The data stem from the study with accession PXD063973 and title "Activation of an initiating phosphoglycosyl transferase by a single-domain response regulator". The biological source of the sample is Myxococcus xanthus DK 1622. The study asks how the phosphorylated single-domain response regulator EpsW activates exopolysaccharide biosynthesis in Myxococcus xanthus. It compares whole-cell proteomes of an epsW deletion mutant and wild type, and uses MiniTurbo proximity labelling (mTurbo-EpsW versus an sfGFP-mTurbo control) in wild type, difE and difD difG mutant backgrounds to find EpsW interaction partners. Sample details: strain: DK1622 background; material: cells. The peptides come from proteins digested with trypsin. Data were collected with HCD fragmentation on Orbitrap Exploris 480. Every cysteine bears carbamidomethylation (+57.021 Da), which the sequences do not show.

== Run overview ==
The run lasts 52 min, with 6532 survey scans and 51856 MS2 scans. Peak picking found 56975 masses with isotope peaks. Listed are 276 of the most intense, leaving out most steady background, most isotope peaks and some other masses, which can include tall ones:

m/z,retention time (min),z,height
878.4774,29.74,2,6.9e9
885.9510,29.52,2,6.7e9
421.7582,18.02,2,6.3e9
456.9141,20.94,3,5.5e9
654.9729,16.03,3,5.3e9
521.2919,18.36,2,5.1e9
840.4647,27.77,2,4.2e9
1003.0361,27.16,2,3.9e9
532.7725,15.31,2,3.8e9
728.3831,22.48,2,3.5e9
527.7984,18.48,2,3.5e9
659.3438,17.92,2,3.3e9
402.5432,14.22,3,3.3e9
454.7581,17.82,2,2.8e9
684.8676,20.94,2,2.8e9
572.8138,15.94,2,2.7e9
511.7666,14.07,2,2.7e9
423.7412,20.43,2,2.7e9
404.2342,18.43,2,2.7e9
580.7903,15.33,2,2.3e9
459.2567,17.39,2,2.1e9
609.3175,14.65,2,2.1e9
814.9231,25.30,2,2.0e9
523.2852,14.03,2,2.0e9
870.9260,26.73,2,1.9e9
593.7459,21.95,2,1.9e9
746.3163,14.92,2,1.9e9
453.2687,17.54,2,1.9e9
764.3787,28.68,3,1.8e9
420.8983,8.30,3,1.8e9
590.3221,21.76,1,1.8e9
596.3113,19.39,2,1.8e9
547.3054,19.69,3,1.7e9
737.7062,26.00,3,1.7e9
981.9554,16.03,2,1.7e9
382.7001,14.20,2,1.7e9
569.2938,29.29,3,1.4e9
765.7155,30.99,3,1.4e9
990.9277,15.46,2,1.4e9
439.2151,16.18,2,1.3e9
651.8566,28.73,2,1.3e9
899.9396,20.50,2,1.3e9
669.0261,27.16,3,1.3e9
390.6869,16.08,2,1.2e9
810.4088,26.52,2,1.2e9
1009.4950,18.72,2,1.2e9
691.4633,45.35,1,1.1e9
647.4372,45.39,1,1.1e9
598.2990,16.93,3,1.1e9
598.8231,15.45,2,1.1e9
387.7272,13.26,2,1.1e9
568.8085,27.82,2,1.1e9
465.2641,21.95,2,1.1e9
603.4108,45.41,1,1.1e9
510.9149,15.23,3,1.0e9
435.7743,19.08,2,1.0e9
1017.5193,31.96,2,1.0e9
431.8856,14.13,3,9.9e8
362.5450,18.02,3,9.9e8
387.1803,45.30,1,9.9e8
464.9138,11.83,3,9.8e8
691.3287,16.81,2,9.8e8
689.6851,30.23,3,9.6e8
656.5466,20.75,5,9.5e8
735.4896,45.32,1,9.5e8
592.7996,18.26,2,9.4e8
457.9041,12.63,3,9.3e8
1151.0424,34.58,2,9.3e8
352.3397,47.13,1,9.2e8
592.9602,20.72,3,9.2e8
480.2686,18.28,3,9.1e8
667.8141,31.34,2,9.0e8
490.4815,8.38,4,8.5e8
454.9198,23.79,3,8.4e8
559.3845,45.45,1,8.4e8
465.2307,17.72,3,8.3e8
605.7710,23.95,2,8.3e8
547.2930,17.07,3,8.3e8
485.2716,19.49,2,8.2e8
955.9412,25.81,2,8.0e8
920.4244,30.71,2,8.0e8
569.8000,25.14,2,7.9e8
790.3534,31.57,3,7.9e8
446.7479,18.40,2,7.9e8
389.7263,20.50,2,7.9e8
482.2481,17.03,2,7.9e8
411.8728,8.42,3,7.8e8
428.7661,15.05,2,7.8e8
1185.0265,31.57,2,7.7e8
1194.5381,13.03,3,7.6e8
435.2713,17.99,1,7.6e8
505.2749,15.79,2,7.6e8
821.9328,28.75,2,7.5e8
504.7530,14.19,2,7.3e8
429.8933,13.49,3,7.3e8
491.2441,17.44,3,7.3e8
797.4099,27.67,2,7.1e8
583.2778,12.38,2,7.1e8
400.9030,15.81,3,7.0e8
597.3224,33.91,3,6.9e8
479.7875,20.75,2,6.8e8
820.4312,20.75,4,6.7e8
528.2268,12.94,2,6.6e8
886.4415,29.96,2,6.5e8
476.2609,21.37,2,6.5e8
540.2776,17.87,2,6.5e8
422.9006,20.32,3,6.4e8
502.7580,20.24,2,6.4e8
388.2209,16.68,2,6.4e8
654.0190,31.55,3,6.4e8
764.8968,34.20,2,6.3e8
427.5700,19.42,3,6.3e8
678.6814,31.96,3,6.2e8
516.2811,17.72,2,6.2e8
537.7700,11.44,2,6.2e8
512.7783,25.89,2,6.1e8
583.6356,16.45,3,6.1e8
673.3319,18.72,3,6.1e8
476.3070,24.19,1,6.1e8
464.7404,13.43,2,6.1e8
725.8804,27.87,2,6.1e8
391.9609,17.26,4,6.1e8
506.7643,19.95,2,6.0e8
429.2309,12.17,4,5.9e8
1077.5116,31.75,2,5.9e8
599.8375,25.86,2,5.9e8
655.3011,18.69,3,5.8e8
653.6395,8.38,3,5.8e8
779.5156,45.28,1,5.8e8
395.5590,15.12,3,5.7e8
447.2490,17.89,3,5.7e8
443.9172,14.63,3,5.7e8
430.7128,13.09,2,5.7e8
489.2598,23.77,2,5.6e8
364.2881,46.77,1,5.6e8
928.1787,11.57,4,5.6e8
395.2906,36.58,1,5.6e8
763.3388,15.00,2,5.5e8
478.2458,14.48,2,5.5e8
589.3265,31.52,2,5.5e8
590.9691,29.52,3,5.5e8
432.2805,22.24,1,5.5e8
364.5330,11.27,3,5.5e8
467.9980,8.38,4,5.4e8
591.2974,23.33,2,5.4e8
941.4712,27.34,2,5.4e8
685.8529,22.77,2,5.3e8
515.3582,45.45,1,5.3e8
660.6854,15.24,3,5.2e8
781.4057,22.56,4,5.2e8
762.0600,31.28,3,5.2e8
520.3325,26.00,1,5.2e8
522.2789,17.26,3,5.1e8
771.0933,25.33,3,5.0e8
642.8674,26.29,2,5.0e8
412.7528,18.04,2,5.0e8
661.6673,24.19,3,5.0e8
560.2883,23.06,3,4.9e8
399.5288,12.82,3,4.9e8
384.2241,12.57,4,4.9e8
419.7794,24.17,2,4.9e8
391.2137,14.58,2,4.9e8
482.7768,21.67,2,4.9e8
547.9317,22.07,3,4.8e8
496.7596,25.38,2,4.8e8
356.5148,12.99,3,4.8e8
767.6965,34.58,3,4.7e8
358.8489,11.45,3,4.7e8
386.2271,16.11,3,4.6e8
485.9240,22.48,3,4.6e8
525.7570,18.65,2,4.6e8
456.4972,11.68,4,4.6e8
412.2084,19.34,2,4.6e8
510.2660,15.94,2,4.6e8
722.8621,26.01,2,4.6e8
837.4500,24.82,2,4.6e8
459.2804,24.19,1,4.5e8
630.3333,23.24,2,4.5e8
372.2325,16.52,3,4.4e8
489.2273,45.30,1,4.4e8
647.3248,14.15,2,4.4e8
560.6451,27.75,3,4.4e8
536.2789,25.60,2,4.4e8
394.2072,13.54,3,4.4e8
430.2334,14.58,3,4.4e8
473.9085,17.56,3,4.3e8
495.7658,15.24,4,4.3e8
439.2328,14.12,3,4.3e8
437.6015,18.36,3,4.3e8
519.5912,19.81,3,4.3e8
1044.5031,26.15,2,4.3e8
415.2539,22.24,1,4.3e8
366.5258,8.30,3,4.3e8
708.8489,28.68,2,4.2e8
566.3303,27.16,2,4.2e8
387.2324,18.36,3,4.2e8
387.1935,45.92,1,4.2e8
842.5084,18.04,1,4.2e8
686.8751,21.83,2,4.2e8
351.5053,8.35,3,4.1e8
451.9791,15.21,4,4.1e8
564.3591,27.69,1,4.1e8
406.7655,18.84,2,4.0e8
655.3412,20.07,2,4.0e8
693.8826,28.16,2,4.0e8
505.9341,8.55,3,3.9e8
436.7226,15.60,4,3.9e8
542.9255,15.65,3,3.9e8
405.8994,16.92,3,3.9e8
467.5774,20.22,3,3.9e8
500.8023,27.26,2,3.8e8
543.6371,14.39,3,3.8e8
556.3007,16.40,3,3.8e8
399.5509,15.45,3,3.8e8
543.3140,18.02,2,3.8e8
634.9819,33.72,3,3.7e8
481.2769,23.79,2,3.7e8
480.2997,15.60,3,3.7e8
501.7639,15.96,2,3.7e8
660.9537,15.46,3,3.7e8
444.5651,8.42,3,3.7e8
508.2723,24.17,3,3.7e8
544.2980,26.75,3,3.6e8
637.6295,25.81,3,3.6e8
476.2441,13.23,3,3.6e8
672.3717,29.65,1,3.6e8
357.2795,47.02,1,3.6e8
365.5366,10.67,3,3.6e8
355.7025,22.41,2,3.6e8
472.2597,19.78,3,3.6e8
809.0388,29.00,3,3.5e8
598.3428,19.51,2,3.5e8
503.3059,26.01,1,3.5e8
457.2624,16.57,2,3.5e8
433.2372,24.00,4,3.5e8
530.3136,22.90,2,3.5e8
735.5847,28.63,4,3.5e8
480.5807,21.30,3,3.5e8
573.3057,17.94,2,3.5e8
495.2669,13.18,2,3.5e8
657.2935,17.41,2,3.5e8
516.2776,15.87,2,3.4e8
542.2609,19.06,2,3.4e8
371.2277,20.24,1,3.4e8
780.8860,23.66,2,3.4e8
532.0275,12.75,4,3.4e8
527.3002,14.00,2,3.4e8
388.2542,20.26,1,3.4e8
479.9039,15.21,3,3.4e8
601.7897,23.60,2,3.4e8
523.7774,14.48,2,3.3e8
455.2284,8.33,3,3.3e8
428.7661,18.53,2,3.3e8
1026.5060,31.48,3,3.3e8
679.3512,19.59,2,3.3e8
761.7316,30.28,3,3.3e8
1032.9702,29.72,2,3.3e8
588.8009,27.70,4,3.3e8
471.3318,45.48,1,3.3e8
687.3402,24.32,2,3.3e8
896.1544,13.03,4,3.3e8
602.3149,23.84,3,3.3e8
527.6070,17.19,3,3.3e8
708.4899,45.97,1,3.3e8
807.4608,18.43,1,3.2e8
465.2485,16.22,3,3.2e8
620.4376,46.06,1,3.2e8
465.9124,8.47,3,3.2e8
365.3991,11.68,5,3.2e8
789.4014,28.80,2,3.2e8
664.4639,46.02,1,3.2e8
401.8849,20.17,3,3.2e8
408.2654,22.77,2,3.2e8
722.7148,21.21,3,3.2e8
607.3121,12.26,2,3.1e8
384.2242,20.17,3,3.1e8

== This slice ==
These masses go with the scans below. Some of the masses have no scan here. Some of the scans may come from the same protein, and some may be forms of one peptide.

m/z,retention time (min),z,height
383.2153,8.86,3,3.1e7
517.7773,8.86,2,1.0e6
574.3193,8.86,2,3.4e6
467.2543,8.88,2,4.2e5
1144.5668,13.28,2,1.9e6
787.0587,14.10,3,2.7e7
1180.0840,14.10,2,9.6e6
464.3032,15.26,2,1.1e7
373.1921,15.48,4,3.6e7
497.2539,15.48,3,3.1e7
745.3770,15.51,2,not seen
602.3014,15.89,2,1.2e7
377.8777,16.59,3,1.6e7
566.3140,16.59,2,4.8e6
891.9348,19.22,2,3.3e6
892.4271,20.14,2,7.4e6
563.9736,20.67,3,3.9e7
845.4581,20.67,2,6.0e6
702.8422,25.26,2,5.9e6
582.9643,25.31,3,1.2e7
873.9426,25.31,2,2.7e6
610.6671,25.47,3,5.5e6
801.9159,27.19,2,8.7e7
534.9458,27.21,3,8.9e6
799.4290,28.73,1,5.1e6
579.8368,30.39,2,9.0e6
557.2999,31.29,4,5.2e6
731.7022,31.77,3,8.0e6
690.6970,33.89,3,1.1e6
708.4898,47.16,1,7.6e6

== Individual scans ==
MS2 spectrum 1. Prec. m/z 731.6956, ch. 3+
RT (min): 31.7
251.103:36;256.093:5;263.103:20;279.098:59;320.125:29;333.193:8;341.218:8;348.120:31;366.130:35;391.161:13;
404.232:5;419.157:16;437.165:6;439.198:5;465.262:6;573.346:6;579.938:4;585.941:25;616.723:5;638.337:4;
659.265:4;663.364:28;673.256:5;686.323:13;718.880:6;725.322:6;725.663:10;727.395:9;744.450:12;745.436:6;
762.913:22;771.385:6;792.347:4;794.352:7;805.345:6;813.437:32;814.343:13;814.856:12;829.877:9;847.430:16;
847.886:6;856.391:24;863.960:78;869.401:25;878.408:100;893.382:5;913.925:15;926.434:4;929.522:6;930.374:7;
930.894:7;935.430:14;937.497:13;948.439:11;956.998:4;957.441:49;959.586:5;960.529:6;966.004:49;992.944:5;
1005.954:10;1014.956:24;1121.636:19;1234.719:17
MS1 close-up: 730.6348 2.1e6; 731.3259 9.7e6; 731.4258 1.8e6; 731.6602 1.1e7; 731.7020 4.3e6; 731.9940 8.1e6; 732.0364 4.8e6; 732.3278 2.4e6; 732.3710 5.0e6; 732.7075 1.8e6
Assignment: DFGFTTAQPALDLQDELRR [90%]
Assigned peaks: 263.103 b2; 320.125 b3; 465.262 y7^2+; 573.346 y4; 663.364 y11^2+; 718.880 y12-NH3^2+; 727.395 y12^2+; 762.913 y13^2+; 813.437 y14^2+; 863.960 y15^2+; 929.522 y7; 937.497 y16^2+; 956.998 y17-H2O^2+; 966.004 y17^2+

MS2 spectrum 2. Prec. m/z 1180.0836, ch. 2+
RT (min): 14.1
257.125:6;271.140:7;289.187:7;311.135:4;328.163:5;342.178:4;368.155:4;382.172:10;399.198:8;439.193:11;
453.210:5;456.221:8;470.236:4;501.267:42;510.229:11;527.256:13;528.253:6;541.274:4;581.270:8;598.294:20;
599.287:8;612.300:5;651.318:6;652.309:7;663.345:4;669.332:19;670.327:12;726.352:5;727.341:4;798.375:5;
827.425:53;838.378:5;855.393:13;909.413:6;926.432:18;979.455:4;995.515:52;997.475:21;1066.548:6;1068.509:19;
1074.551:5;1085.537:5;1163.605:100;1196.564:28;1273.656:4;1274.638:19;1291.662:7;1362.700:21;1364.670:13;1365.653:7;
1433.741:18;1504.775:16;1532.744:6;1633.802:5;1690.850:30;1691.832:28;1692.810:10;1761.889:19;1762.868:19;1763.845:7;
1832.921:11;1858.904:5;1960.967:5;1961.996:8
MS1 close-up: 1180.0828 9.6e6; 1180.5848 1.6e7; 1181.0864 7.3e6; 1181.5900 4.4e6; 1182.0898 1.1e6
Assignment: AAQQGAAAGEAAAQPAPAPTQPDAKA [99%]
Assigned peaks: 257.125 QQ internal; 271.140 b3; 289.187 y3; 328.163 AQQ internal; 342.178 AAAQ internal; 382.172 b4-NH3; 399.198 b4; 439.193 b5-NH3; 456.221 b5; 501.267 y5; 510.229 b6-NH3; 527.256 b6; 581.270 b7-NH3; 598.294 b7; 612.300 y6-NH3; 651.318 b8-H2O; 652.309 b8-NH3; 669.332 b8; 726.352 b9; 827.425 y8; 855.393 b10; 909.413 b11-NH3; 926.432 b11; 979.455 b12-H2O; 995.515 y10; 997.475 b12; 1066.548 y11; 1068.509 b13; 1163.605 y12; 1196.564 b14; 1273.656 y13-H2O; 1274.638 y13-NH3; 1291.662 y13; 1362.700 y14; 1433.741 y15; 1504.775 y16; 1532.744 b18; 1633.802 y17; 1690.850 y18; 1761.889 y19; 1832.921 y20; 1858.904 b21; 1960.967 y22

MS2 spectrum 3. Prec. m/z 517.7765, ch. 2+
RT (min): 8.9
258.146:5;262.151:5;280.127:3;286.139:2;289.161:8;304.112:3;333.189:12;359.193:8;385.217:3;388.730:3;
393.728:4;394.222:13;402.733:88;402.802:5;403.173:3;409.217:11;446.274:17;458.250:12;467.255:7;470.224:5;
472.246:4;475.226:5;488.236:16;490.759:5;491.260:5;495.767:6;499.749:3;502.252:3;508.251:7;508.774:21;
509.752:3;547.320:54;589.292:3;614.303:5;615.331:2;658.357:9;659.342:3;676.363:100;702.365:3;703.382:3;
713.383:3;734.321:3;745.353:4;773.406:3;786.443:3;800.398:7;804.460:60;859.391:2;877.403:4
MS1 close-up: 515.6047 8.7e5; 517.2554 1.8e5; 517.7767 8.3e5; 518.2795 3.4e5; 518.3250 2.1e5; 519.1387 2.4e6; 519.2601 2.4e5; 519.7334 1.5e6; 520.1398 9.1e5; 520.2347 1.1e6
Assignment: TEKETLASR [99%]
Assigned peaks: 258.146 EK internal; 262.151 y2; 286.139 b5-H2O^2+; 333.189 y3; 359.193 b3; 393.728 y7-H2O^2+; 394.222 y7-NH3^2+; 402.733 y7^2+; 446.274 y4; 458.250 y8-H2O^2+; 467.255 y8^2+; 470.224 b4-H2O; 488.236 b4; 508.774 p-H2O^2+; 547.320 y5; 658.357 y6-H2O; 659.342 y6-NH3; 676.363 y6; 702.365 b6; 773.406 b7; 786.443 y7-H2O; 804.460 y7

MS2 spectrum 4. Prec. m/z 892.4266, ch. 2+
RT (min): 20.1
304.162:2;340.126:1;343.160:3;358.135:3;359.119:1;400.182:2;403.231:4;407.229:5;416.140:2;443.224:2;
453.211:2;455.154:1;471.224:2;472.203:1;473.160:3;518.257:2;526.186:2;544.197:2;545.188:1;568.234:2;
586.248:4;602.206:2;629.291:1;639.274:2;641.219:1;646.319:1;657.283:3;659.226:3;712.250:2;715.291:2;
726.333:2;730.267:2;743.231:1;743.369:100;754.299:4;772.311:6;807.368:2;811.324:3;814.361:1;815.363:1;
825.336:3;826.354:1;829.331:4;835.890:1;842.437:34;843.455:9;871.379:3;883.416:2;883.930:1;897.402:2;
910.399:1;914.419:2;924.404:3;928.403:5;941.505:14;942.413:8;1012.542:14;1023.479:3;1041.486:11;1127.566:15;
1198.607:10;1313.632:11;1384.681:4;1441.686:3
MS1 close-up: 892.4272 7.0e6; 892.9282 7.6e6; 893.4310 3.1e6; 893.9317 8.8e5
Assignment: IGGN[+0.9840]GADADAVVPQDVER [95%]
Assigned peaks: 304.162 y2; 343.160 b4; 359.119 N[+0.9840]GAD internal; 400.182 b5; 403.231 y3; 443.224 a6; 453.211 b6-H2O; 471.224 b6; 472.203 QDVE internal; 518.257 y4; 568.234 b7-H2O; 586.248 b7; 629.291 y5-NH3; 639.274 b8-H2O; 646.319 y5; 657.283 b8; 743.369 y6; 754.299 b9-H2O; 772.311 b9; 807.368 y16^2+; 825.336 b10-H2O; 835.890 y17^2+; 842.437 y7; 883.416 p-H2O^2+; 914.419 a11; 924.404 b11-H2O; 941.505 y8; 942.413 b11; 1012.542 y9; 1023.479 b12-H2O; 1041.486 b12; 1127.566 y10; 1198.607 y11; 1313.632 y12; 1384.681 y13; 1441.686 y14

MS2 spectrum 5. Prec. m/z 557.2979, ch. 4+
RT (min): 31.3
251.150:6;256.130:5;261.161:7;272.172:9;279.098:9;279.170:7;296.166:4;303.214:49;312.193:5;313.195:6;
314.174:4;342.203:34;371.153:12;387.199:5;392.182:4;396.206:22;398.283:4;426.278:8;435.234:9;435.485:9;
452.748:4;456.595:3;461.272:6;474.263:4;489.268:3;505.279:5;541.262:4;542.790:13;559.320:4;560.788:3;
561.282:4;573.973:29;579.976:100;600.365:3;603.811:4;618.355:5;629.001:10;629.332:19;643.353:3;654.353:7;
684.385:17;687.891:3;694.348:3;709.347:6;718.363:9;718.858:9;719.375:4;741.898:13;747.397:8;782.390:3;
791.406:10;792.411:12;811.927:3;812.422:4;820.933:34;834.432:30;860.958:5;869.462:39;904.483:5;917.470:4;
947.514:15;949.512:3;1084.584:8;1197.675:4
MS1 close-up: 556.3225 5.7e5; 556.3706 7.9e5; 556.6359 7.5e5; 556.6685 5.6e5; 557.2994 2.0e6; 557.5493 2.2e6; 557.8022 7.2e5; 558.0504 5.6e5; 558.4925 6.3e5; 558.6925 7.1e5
Assignment: VELFPGTDGLIHISELSDKR [99%]
Assigned peaks: 251.150 IH internal; 256.130 PGT internal; 261.161 LF internal; 303.214 y2; 342.203 b3; 371.153 PGTD internal; 456.595 y12^3+; 474.263 y8^2+; 489.268 b4; 505.279 y4; 541.262 PGTDGL internal; 542.790 y9^2+; 579.976 y16^3+; 618.355 y5; 629.001 y17^3+; 629.332 y17^3+ M+1; 643.353 b6; 684.385 y12^2+; 741.898 y13^2+; 747.397 y6; 792.411 y14^2+; 811.927 y15-H2O^2+; 812.422 y15-NH3^2+; 820.933 y15^2+; 834.432 y7; 860.958 y16-NH3^2+; 869.462 y16^2+; 947.514 y8; 1084.584 y9; 1197.675 y10

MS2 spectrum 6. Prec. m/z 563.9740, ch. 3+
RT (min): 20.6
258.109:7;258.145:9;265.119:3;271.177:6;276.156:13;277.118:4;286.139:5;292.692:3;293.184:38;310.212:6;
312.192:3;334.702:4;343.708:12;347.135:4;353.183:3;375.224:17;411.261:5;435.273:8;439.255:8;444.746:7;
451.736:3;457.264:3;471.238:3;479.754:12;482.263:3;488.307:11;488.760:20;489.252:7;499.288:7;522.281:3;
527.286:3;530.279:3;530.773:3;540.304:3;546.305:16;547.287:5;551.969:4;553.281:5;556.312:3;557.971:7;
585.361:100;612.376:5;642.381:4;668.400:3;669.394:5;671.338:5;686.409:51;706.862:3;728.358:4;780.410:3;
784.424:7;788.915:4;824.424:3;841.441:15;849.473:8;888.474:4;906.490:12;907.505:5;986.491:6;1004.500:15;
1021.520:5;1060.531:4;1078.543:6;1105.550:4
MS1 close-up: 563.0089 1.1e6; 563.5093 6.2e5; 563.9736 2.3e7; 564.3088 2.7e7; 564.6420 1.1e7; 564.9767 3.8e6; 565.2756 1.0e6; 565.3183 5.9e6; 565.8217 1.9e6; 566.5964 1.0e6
Assignment: LKEQLGDGYTPLVEK [99%]
Assigned peaks: 258.109 EQ internal; 258.145 y2-H2O; 265.119 YT internal; 276.156 y2; 286.139 LGD internal; 293.184 y5^2+; 310.212 PLV internal; 312.192 TPL internal; 334.702 y6-H2O^2+; 343.708 y6^2+; 375.224 y3; 411.261 TPLV internal; 439.255 PLVE internal; 444.746 y8-H2O^2+; 482.263 b4-NH3; 488.307 y4; 499.288 b4; 530.773 y10-H2O^2+; 553.281 b10^2+; 557.971 p-H2O^3+; 585.361 y5; 612.376 b5; 668.400 y6-H2O; 669.394 b6; 686.409 y6; 784.424 b7; 788.915 y14^2+; 841.441 b8; 849.473 y7; 906.490 y8; 986.491 b9-H2O; 1004.500 b9; 1021.520 y9; 1060.531 y10-H2O; 1078.543 y10; 1105.550 b10

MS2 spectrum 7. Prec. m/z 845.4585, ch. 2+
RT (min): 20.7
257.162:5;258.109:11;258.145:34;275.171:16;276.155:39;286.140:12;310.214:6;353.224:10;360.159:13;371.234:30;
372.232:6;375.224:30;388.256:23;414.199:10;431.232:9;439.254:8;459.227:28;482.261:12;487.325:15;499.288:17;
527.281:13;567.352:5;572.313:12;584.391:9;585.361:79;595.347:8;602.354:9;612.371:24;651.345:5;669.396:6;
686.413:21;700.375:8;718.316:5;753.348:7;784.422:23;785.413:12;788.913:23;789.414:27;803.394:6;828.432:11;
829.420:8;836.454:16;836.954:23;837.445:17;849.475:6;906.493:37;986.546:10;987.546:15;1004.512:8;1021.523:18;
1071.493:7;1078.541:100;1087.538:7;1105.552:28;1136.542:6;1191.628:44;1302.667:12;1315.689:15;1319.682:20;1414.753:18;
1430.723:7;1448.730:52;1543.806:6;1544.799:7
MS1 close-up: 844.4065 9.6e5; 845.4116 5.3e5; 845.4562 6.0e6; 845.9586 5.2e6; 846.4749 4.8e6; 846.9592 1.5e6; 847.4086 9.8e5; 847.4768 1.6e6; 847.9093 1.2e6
The same neutral mass as scan 6, at another charge and at about the same time. The peaks in common include that scan's y3, y5, y6, y7, y8, y9, y10 and y14^2+.
Assignment: LKEQLGDGYTPLVEK [99%]
Assigned peaks: 258.109 EQ internal; 258.145 y2-H2O; 276.155 y2; 286.140 LGD internal; 310.214 PLV internal; 371.234 b3; 375.224 y3; 414.199 QLGD internal; 439.254 PLVE internal; 482.261 b4-NH3; 499.288 b4; 567.352 y5-H2O; 585.361 y5; 595.347 b5-NH3; 612.371 b5; 651.345 y12-H2O^2+; 669.396 b6; 686.413 y6; 784.422 b7; 788.913 y14^2+; 789.414 y14^2+ M+1; 836.454 p-H2O^2+; 836.954 p-NH3^2+; 849.475 y7; 906.493 y8; 1004.512 b9; 1021.523 y9; 1078.541 y10; 1087.538 b10-H2O; 1105.552 b10; 1191.628 y11; 1302.667 y12-NH3; 1315.689 b12; 1319.682 y12; 1414.753 b13; 1430.723 y13-H2O; 1448.730 y13; 1543.806 b14; 1544.799 b14 M+1

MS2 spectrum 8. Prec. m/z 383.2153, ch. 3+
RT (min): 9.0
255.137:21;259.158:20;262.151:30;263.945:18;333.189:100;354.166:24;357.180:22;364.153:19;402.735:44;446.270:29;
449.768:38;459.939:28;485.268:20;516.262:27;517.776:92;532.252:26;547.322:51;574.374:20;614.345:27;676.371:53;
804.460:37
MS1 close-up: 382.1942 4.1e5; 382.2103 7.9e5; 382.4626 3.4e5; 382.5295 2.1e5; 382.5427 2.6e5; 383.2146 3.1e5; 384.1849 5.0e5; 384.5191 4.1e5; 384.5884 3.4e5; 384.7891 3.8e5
Compared with scan 3, this peptide measures about 113.09 Da heavier. The two peak together, so the shorter may have broken off the longer in the ion source. Shared peaks include that scan's y2, y3, y4, y5, y6, y7 and y7^2+.
Assignment: LTEKETLASR [99%]
Assigned peaks: 262.151 y2; 333.189 y3; 402.735 y7^2+; 446.270 y4; 517.776 y9^2+; 547.322 y5; 676.371 y6; 804.460 y7

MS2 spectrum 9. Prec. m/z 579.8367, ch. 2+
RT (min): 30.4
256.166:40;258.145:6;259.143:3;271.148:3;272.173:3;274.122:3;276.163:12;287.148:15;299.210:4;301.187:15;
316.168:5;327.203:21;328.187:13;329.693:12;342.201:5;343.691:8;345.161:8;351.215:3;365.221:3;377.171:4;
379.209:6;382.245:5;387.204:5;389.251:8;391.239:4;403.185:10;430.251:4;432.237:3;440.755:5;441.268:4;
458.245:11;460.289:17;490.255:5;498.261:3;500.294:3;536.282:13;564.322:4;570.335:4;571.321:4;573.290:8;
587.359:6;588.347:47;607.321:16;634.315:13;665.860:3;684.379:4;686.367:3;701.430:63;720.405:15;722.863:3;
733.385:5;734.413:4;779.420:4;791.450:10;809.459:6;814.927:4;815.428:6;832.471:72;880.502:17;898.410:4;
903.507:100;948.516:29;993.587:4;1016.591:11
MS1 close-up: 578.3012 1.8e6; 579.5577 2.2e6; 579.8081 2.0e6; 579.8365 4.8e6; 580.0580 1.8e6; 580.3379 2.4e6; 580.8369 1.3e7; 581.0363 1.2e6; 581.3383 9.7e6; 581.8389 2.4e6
Assignment: AAIAMIQALTR [99%]
Assigned peaks: 256.166 b3; 259.143 y2-NH3; 299.210 a4; 316.168 IAM internal; 327.203 b4; 351.215 y6^2+; 387.204 AIAM internal; 389.251 y3; 430.251 a5; 458.245 b5; 460.289 y4; 570.335 y5-H2O; 588.347 y5; 701.430 y6; 832.471 y7; 903.507 y8; 1016.591 y9

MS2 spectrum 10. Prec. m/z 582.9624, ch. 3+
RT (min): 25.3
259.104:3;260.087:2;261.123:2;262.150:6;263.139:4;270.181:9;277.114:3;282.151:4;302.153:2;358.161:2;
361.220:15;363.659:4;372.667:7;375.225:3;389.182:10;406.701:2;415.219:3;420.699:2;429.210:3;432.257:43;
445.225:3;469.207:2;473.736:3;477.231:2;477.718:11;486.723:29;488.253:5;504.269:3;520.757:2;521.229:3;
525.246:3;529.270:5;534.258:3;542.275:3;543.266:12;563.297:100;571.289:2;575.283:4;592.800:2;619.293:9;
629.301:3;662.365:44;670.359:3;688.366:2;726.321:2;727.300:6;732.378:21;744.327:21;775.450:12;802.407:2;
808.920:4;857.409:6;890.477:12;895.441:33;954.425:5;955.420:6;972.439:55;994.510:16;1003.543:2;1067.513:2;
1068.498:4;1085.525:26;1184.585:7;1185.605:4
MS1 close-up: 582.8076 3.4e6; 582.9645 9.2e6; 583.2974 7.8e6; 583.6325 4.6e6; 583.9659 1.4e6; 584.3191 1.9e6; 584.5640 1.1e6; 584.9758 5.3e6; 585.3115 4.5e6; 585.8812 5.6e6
Assignment: QREQSDLDLVMAVSR [99%]
Assigned peaks: 262.150 y2; 282.151 y5^2+; 302.153 VMA internal; 361.220 y3; 363.659 b6-H2O^2+; 372.667 b6^2+; 420.699 b7-NH3^2+; 429.210 b7^2+; 432.257 y4; 477.718 b8-H2O^2+; 486.723 b8^2+; 525.246 b4-NH3; 534.258 b9-H2O^2+; 543.266 b9^2+; 563.297 y5; 592.800 b10^2+; 629.301 b5; 662.365 y6; 726.321 b6-H2O; 727.300 b6-NH3; 744.327 b6; 775.450 y7; 857.409 b7; 890.477 y8; 954.425 b8-H2O; 955.420 b8-NH3; 972.439 b8; 1067.513 b9-H2O; 1068.498 b9-NH3; 1085.525 b9; 1184.585 b10

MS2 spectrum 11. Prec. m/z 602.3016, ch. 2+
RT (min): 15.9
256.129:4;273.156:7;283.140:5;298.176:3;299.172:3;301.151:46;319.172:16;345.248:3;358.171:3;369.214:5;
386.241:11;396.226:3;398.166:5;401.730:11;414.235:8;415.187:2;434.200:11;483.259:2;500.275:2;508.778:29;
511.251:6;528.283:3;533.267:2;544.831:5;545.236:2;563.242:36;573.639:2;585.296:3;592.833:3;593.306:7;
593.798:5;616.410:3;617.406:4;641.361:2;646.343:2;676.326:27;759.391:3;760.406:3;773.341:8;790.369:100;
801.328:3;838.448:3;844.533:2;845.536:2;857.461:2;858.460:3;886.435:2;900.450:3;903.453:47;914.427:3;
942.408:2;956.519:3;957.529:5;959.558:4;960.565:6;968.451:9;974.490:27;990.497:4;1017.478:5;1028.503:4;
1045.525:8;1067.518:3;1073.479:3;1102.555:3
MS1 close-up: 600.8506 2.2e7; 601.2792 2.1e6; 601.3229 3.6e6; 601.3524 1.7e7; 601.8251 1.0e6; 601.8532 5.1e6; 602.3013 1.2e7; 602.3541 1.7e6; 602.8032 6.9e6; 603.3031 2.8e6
Assignment: TGAAINIEDSGR [99%]
Assigned peaks: 273.156 a4; 283.140 b4-H2O; 299.172 AIN internal; 301.151 b4; 319.172 y3; 386.241 a5; 396.226 b5-H2O; 414.235 b5; 434.200 y4; 511.251 b6-NH3; 528.283 b6; 545.236 y5-H2O; 563.242 y5; 641.361 b7; 676.326 y6; 773.341 y7-NH3; 790.369 y7; 886.435 y8-NH3; 903.453 y8; 974.490 y9; 1028.503 y10-NH3; 1045.525 y10; 1102.555 y11

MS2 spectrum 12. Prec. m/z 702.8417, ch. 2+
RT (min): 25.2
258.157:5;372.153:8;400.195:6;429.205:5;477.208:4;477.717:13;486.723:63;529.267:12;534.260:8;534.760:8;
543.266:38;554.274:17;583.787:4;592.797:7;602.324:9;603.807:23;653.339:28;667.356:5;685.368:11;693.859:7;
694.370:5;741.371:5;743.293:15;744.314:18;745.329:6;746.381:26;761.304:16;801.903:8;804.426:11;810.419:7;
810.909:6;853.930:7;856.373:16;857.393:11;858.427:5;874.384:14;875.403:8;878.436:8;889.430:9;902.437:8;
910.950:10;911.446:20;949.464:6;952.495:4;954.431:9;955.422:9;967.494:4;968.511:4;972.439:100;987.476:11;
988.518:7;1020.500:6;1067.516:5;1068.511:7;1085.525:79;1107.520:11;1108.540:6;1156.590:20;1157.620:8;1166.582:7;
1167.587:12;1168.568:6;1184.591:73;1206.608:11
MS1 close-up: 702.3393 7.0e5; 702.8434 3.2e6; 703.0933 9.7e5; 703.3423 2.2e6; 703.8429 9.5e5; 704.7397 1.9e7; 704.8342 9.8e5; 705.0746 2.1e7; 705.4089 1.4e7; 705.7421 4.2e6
Against scan 10, the neutral mass is about 342.20 Da lighter. Recurring here: that scan's b6, b7^2+, b8, b8^2+, b9, b9^2+, b10 and b10^2+.
Assignment: QREQSDLDLVMA [70%]
Assigned peaks: 429.205 b7^2+; 477.717 b8-H2O^2+; 486.723 b8^2+; 534.260 b9-H2O^2+; 534.760 b9-NH3^2+; 543.266 b9^2+; 583.787 b10-H2O^2+; 592.797 b10^2+; 744.314 b6; 954.431 b8-H2O; 955.422 b8-NH3; 972.439 b8; 1067.516 b9-H2O; 1068.511 b9-NH3; 1085.525 b9; 1156.590 a10; 1166.582 b10-H2O; 1184.591 b10

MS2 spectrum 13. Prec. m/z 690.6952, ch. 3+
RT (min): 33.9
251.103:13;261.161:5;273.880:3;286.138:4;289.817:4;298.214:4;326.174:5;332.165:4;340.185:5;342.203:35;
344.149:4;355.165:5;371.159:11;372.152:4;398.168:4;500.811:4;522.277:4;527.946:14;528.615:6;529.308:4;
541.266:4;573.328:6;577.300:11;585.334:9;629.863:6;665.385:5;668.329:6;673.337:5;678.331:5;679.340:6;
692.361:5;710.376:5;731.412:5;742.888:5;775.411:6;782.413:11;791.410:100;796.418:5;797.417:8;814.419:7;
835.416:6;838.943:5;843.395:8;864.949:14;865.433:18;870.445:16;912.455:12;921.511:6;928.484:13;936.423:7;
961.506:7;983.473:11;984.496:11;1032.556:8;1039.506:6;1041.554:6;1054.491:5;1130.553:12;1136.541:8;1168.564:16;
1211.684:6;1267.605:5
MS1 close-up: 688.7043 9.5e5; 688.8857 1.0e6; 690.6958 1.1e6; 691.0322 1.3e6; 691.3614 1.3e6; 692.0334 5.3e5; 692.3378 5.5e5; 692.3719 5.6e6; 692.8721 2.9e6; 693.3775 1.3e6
Relative to scan 5, this peptide measures about 156.10 Da lighter. The peaks in common include that scan's b3. Moved by the same mass, divided by the ion's charge: that scan's y7 to 678.331 (y6 here), y8 to 791.410 (y7 here), y9 to 928.484 (y8 here), y10 to 1041.554 (y9 here), y15^2+ to 742.888 (y14^2+ here).
Assignment: VELFPGTDGLIHISELSDK [90%]
Assigned peaks: 342.203 b3; 371.159 PGTD internal; 541.266 PGTDGL internal; 678.331 y6; 742.888 y14^2+; 782.413 y15-H2O^2+; 791.410 y7; 864.949 y16^2+; 928.484 y8; 1041.554 y9; 1211.684 y11

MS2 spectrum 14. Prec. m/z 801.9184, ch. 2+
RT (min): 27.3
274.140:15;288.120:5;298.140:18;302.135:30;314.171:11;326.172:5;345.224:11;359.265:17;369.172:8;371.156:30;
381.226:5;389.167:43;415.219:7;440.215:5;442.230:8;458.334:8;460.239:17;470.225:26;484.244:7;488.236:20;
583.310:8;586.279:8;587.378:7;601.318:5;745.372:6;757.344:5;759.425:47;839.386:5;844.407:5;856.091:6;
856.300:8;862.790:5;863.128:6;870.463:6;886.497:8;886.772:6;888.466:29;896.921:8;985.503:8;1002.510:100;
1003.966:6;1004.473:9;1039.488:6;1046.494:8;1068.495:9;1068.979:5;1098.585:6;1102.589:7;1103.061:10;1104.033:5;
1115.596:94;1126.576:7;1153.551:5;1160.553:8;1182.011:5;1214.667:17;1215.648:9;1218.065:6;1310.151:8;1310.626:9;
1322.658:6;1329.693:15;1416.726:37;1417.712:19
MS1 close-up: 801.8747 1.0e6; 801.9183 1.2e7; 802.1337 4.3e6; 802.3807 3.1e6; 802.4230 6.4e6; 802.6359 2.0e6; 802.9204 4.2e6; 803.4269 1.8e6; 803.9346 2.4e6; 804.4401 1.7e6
Assignment: SVSDVLNEGDEVLVK [99%]
Assigned peaks: 274.140 b3; 302.135 VSD internal; 359.265 y3; 371.156 b4-H2O; 389.167 b4; 415.219 SDVL internal; 442.230 DVLN internal; 458.334 y4; 460.239 a5; 470.225 b5-H2O; 488.236 b5; 583.310 b6-H2O; 587.378 y5; 601.318 b6; 759.425 y7; 844.407 b8; 870.463 y8-H2O; 888.466 y8; 1002.510 y9; 1115.596 y10; 1214.667 y11; 1329.693 y12; 1416.726 y13

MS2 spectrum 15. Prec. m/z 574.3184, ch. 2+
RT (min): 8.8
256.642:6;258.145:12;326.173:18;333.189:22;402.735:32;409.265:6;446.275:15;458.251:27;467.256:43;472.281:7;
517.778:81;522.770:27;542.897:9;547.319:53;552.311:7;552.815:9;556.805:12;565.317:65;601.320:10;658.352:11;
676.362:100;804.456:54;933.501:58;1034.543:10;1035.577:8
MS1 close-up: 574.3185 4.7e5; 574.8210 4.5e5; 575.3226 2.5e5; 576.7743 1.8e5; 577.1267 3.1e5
Same neutral mass as scan 8, at another charge and at about the same time. Shared peaks include that scan's y3, y4, y5, y6, y7, y7^2+ and y9^2+.
Assignment: LTEKETLASR [99%]
Assigned peaks: 258.145 EK internal; 326.173 b3-H2O; 333.189 y3; 402.735 y7^2+; 446.275 y4; 458.251 y8-H2O^2+; 467.256 y8^2+; 472.281 b4; 517.778 y9^2+; 547.319 y5; 565.317 p-H2O^2+; 601.320 b5; 658.352 y6-H2O; 676.362 y6; 804.456 y7; 933.501 y8; 1034.543 y9

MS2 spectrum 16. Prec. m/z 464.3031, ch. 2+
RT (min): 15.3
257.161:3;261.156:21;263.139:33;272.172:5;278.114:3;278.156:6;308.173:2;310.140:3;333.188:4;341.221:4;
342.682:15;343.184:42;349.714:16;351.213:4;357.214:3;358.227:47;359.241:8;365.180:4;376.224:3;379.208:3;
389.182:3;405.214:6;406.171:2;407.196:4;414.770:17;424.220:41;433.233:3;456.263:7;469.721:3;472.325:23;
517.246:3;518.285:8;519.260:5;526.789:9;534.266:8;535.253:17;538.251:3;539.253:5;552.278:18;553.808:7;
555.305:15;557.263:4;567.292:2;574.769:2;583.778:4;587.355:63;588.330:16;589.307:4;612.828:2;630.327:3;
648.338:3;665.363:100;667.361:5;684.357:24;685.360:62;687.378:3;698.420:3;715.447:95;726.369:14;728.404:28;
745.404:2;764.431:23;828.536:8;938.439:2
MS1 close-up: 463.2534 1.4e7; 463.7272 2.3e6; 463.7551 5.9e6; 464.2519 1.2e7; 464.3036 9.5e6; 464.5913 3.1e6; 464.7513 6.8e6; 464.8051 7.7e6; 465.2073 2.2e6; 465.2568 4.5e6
Assignment: VIKDIIAR [98%]
Assigned peaks: 349.714 y6-NH3^2+; 357.214 IKD internal; 358.227 y6^2+; 359.241 y3; 414.770 y7^2+; 472.325 y4; 587.355 y5; 698.420 y6-NH3; 715.447 y6; 828.536 y7

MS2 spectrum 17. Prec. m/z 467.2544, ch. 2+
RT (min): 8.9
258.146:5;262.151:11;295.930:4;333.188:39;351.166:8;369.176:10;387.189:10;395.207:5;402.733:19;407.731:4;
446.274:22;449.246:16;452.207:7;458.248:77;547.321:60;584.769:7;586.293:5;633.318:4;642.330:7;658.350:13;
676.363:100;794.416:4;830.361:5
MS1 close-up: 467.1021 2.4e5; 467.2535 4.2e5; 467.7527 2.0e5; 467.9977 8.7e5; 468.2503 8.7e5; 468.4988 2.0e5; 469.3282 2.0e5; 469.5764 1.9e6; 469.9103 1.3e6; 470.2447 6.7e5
Against scan 3, the neutral mass is about 101.04 Da lighter. The two peak together, so the shorter may have broken off the longer in the ion source. The peaks in common include scan 3's y2, y3, y4, y5, y6 and y7^2+. Moved by the same mass: that scan's b3 to 258.146 (b2 here), b4 to 387.189 (b3 here).
Assignment: EKETLASR [99%]
Assigned peaks: 258.146 b2; 262.151 y2; 333.188 y3; 369.176 b3-H2O; 387.189 b3; 402.733 y7^2+; 446.274 y4; 458.248 p-H2O^2+; 547.321 y5; 658.350 y6-H2O; 676.363 y6

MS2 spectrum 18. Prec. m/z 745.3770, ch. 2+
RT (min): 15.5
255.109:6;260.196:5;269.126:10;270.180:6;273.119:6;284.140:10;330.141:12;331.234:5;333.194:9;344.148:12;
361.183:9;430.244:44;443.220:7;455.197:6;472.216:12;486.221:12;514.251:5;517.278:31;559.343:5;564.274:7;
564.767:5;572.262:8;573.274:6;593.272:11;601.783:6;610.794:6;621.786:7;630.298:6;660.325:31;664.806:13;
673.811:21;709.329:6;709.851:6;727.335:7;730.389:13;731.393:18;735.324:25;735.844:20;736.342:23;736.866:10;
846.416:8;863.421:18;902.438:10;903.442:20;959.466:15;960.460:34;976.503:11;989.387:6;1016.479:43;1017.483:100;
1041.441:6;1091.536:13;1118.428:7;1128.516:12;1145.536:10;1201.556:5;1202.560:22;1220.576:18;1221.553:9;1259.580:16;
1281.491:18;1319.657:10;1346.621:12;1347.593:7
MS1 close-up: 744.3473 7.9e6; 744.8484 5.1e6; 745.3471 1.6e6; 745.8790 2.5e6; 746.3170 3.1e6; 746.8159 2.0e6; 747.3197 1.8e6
Assignment: AVVEDLKYEHMR [99%]
Assigned peaks: 270.180 b3; 344.148 VED internal; 443.220 y3; 514.251 b5; 572.262 y4; 601.783 y9-H2O^2+; 610.794 y9^2+; 660.325 y10^2+; 709.851 y11^2+; 735.324 y5; 736.866 p-NH3^2+; 863.421 y6; 976.503 y7; 1091.536 y8; 1202.560 y9-H2O; 1220.576 y9
Apparently also in the isolation window: PIYEYSCQSCGK [z=2] - 989.387 y8; 1041.441 b8; 1118.428 y9; 1281.491 y10

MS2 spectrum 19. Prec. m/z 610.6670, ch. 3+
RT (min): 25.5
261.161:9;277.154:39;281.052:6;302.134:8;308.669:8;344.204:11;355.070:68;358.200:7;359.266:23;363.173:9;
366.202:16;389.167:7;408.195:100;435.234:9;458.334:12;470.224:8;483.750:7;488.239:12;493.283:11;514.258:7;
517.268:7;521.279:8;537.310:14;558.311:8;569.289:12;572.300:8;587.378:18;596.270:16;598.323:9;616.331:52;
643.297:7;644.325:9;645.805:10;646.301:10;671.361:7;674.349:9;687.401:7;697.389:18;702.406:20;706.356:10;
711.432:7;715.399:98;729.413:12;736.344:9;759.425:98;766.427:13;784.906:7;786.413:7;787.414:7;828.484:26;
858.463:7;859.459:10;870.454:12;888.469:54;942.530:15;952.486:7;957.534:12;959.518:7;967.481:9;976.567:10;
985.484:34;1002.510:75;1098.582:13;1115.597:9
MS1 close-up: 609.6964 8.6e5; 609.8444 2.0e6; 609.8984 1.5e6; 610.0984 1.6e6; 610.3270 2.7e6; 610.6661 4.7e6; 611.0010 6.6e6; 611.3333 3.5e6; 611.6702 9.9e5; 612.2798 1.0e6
Against scan 14, the neutral mass is about 227.16 Da heavier. Shared peaks include that scan's y3, y4, y5, y7, y8, y9 and y10. Moved by the same mass: scan 14's b4 to 616.331 (b6 here), b5 to 715.399 (b7 here), b6 to 828.484 (b8 here).
Assignment: VKSVSDVLNEGDEVLVK [99%]
Assigned peaks: 302.134 VSD internal; 308.669 b6^2+; 358.200 b7^2+; 359.266 y3; 389.167 SVSD internal; 458.334 y4; 587.378 y5; 598.323 b6-H2O; 616.331 b6; 687.401 a7; 697.389 b7-H2O; 702.406 y6; 715.399 b7; 759.425 y7; 828.484 b8; 870.454 y8-H2O; 888.469 y8; 942.530 b9; 985.484 y9-NH3; 1002.510 y9; 1115.597 y10

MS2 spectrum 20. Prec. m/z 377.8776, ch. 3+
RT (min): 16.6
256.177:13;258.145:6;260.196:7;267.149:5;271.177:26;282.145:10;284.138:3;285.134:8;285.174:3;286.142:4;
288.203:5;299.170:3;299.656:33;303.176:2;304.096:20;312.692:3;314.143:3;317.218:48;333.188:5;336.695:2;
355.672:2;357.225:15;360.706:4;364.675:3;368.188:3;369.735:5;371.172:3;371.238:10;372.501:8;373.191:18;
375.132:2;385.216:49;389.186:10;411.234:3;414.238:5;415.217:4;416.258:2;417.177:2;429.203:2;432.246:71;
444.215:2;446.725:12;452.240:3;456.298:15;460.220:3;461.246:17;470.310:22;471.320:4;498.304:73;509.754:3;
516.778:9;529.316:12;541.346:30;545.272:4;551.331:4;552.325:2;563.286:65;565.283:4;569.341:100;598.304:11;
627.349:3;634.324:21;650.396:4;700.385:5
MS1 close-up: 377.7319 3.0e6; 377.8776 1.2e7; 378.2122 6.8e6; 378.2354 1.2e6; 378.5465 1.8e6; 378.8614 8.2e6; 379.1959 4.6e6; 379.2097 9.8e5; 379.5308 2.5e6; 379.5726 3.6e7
Assignment: VRELAMDGIK [99%]
Assigned peaks: 256.177 b2; 260.196 y2; 282.145 y5^2+; 285.174 b5^2+; 286.142 DGI internal; 304.096 MDG internal; 317.218 y3; 357.225 a3; 375.132 AMDG internal; 385.216 b3; 414.238 y4-H2O; 415.217 y4-NH3; 432.246 y4; 470.310 a4; 498.304 b4; 516.778 y9^2+; 541.346 a5; 545.272 y5-H2O; 551.331 b5-H2O; 563.286 y5; 569.341 b5; 634.324 y6; 700.385 b6

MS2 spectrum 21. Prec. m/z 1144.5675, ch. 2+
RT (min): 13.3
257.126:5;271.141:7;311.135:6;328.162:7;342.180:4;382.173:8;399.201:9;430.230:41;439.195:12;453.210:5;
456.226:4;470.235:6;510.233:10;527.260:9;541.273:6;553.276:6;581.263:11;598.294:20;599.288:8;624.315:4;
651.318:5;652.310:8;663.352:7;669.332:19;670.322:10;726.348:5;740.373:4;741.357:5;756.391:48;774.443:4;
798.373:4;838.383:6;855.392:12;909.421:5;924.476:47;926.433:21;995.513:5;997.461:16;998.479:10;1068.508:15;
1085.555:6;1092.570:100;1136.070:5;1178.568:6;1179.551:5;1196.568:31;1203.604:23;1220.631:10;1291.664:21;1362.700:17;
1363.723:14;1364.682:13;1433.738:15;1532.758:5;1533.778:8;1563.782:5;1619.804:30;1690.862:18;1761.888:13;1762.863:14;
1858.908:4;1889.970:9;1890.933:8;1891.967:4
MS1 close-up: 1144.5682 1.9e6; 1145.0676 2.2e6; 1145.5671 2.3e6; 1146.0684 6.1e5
Against scan 2, the neutral mass is about 71.03 Da lighter. Shared peaks include that scan's b9, b10, b11, b12, b13, b14, b18 and b21. Shifted by that mass: scan 2's y5 to 430.230 (y4 here), y8 to 756.391 (y7 here), y10 to 924.476 (y9 here), y11 to 995.513 (y10 here), y12 to 1092.570 (y11 here).
Assignment: AAQQGAAAGEAAAQPAPAPTQPDAK [99%]
Assigned peaks: 257.126 QQ internal; 271.141 b3; 328.162 AQQ internal; 342.180 AAAQ internal; 382.173 b4-NH3; 399.201 b4; 430.230 y4; 439.195 b5-NH3; 456.226 b5; 510.233 b6-NH3; 527.260 b6; 581.263 b7-NH3; 598.294 b7; 651.318 b8-H2O; 652.310 b8-NH3; 669.332 b8; 726.348 b9; 756.391 y7; 838.383 b10-NH3; 855.392 b10; 909.421 b11-NH3; 924.476 y9; 926.433 b11; 995.513 y10; 997.461 b12; 1068.508 b13; 1092.570 y11; 1136.070 p-NH3^2+; 1178.568 b14-H2O; 1179.551 b14-NH3; 1196.568 b14; 1203.604 y12-NH3; 1220.631 y12; 1291.664 y13; 1362.700 y14; 1433.738 y15; 1532.758 b18; 1619.804 y17; 1690.862 y18; 1761.888 y19; 1858.908 b21

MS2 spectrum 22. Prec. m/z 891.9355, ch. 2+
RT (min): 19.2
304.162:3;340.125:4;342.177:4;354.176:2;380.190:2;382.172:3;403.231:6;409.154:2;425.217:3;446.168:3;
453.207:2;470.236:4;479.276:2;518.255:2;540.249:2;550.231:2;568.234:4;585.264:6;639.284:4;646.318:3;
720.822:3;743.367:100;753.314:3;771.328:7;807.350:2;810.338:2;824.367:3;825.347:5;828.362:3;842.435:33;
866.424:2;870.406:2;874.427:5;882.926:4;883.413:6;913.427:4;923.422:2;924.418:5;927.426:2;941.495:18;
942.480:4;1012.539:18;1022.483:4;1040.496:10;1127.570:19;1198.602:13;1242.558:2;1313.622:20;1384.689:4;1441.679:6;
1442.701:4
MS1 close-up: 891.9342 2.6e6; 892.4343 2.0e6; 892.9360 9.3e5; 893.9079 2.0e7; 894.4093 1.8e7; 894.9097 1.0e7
Against scan 4, this peptide measures about 0.98 Da lighter. Shared peaks include scan 4's y7, y8, y9, y10, y11, y12, y13 and y14. Shifted by that mass: that scan's b4 to 342.177, b6 to 470.236, b7 to 585.264, b9 to 771.328, b12 to 1040.496.
Assignment: IGGNGADADAVVPQDVER [99%]
Assigned peaks: 304.162 y2; 342.177 b4; 382.172 b5-NH3; 403.231 y3; 453.207 b6-NH3; 470.236 b6; 518.255 y4; 568.234 b7-NH3; 585.264 b7; 639.284 b8-NH3; 646.318 y5; 743.367 y6; 753.314 b9-H2O; 771.328 b9; 824.367 b10-H2O; 825.347 b10-NH3; 842.435 y7; 882.926 p-H2O^2+; 883.413 p-NH3^2+; 923.422 b11-H2O; 924.418 b11-NH3; 941.495 y8; 1012.539 y9; 1022.483 b12-H2O; 1040.496 b12; 1127.570 y10; 1198.602 y11; 1313.622 y12; 1384.689 y13; 1441.679 y14

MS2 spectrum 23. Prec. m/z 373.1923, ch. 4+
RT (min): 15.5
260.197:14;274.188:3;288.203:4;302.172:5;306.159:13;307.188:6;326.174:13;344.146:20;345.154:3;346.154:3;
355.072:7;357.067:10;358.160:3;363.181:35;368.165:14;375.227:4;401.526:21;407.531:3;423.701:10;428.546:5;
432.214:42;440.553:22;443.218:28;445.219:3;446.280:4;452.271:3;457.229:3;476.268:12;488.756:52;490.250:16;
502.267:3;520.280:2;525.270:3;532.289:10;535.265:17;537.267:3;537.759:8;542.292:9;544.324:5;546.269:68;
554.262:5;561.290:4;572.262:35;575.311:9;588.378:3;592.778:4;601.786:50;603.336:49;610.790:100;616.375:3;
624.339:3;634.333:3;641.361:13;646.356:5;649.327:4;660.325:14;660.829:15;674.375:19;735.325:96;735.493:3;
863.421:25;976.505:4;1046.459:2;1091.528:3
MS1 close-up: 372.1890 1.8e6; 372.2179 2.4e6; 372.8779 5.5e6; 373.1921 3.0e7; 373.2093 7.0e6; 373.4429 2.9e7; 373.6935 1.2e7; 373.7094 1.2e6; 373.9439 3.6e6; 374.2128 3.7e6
Same neutral mass as scan 18, at another charge and at about the same time. The peaks in common include scan 18's y3, y4, y5, y6, y7, y8, y9^2+ and y10^2+.
Assignment: AVVEDLKYEHMR [99%]
Assigned peaks: 306.159 y2; 326.174 y7^3+; 344.146 VED internal; 358.160 EDL internal; 368.165 y5^2+; 407.531 y9^3+; 423.701 y6-NH3^2+; 432.214 y6^2+; 440.553 y10^3+; 443.218 y3; 457.229 VEDL internal; 488.756 y7^2+; 520.280 DLKY internal; 537.267 y8-H2O^2+; 537.759 y8-NH3^2+; 546.269 y8^2+; 572.262 y4; 601.786 y9-H2O^2+; 610.790 y9^2+; 660.325 y10^2+; 660.829 y10^2+ M+1; 735.325 y5; 863.421 y6; 976.505 y7; 1091.528 y8
Apparently also in the isolation window: GLKENVIMGR [z=3] - 363.181 y3; 476.268 y4; 542.292 b5; 641.361 b6

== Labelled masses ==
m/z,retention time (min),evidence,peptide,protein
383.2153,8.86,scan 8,LTEKETLASR,pnp
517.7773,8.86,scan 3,TEKETLASR,pnp
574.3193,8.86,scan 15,LTEKETLASR,pnp
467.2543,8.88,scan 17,EKETLASR,pnp
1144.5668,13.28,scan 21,AAQQGAAAGEAAAQPAPAPTQPDAK,pnp
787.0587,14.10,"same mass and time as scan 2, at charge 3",AAQQGAAAGEAAAQPAPAPTQPDAKA,pnp
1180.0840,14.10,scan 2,AAQQGAAAGEAAAQPAPAPTQPDAKA,pnp
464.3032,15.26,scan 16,VIKDIIAR,pnp
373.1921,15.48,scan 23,AVVEDLKYEHMR,pnp
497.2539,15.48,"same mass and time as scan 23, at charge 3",AVVEDLKYEHMR,pnp
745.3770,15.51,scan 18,AVVEDLKYEHMR,pnp
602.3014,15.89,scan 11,TGAAINIEDSGR,pnp
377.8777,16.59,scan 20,VRELAMDGIK,pnp
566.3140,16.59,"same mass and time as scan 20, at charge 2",VRELAMDGIK,pnp
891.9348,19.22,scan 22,IGGNGADADAVVPQDVER,pilM
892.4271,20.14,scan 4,IGGN[+0.9840]GADADAVVPQDVER,pilM
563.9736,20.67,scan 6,LKEQLGDGYTPLVEK,pnp
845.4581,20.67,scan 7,LKEQLGDGYTPLVEK,pnp
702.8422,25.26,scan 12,QREQSDLDLVMA (uncertain),"pnp, if the peptide is right"
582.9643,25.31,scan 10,QREQSDLDLVMAVSR,pnp
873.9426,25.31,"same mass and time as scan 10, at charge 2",QREQSDLDLVMAVSR,pnp
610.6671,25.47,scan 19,VKSVSDVLNEGDEVLVK,pnp
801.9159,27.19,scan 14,SVSDVLNEGDEVLVK,pnp
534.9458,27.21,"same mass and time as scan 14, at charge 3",SVSDVLNEGDEVLVK,pnp
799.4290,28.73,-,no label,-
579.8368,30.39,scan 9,AAIAMIQALTR,pnp
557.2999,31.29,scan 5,VELFPGTDGLIHISELSDKR,pnp
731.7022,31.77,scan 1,DFGFTTAQPALDLQDELRR,pnp
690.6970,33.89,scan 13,VELFPGTDGLIHISELSDK,pnp
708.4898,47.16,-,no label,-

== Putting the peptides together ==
- Scans 1, 2, 3, 5, 6, 7, 8, 9, 10, 11, 13, 14, 15, 16, 17, 18, 19, 20, 21 and 23: 17 peptides of Polyribonucleotide nucleotidyltransferase (pnp, Q1DAM1). These scans cover residues 80-89, 165-179, 202-220, 243-252, 278-292, 296-307, 575-594, 607-617, 639-675 and 697-722 of its 722 residues. Scan 12 may belong here too.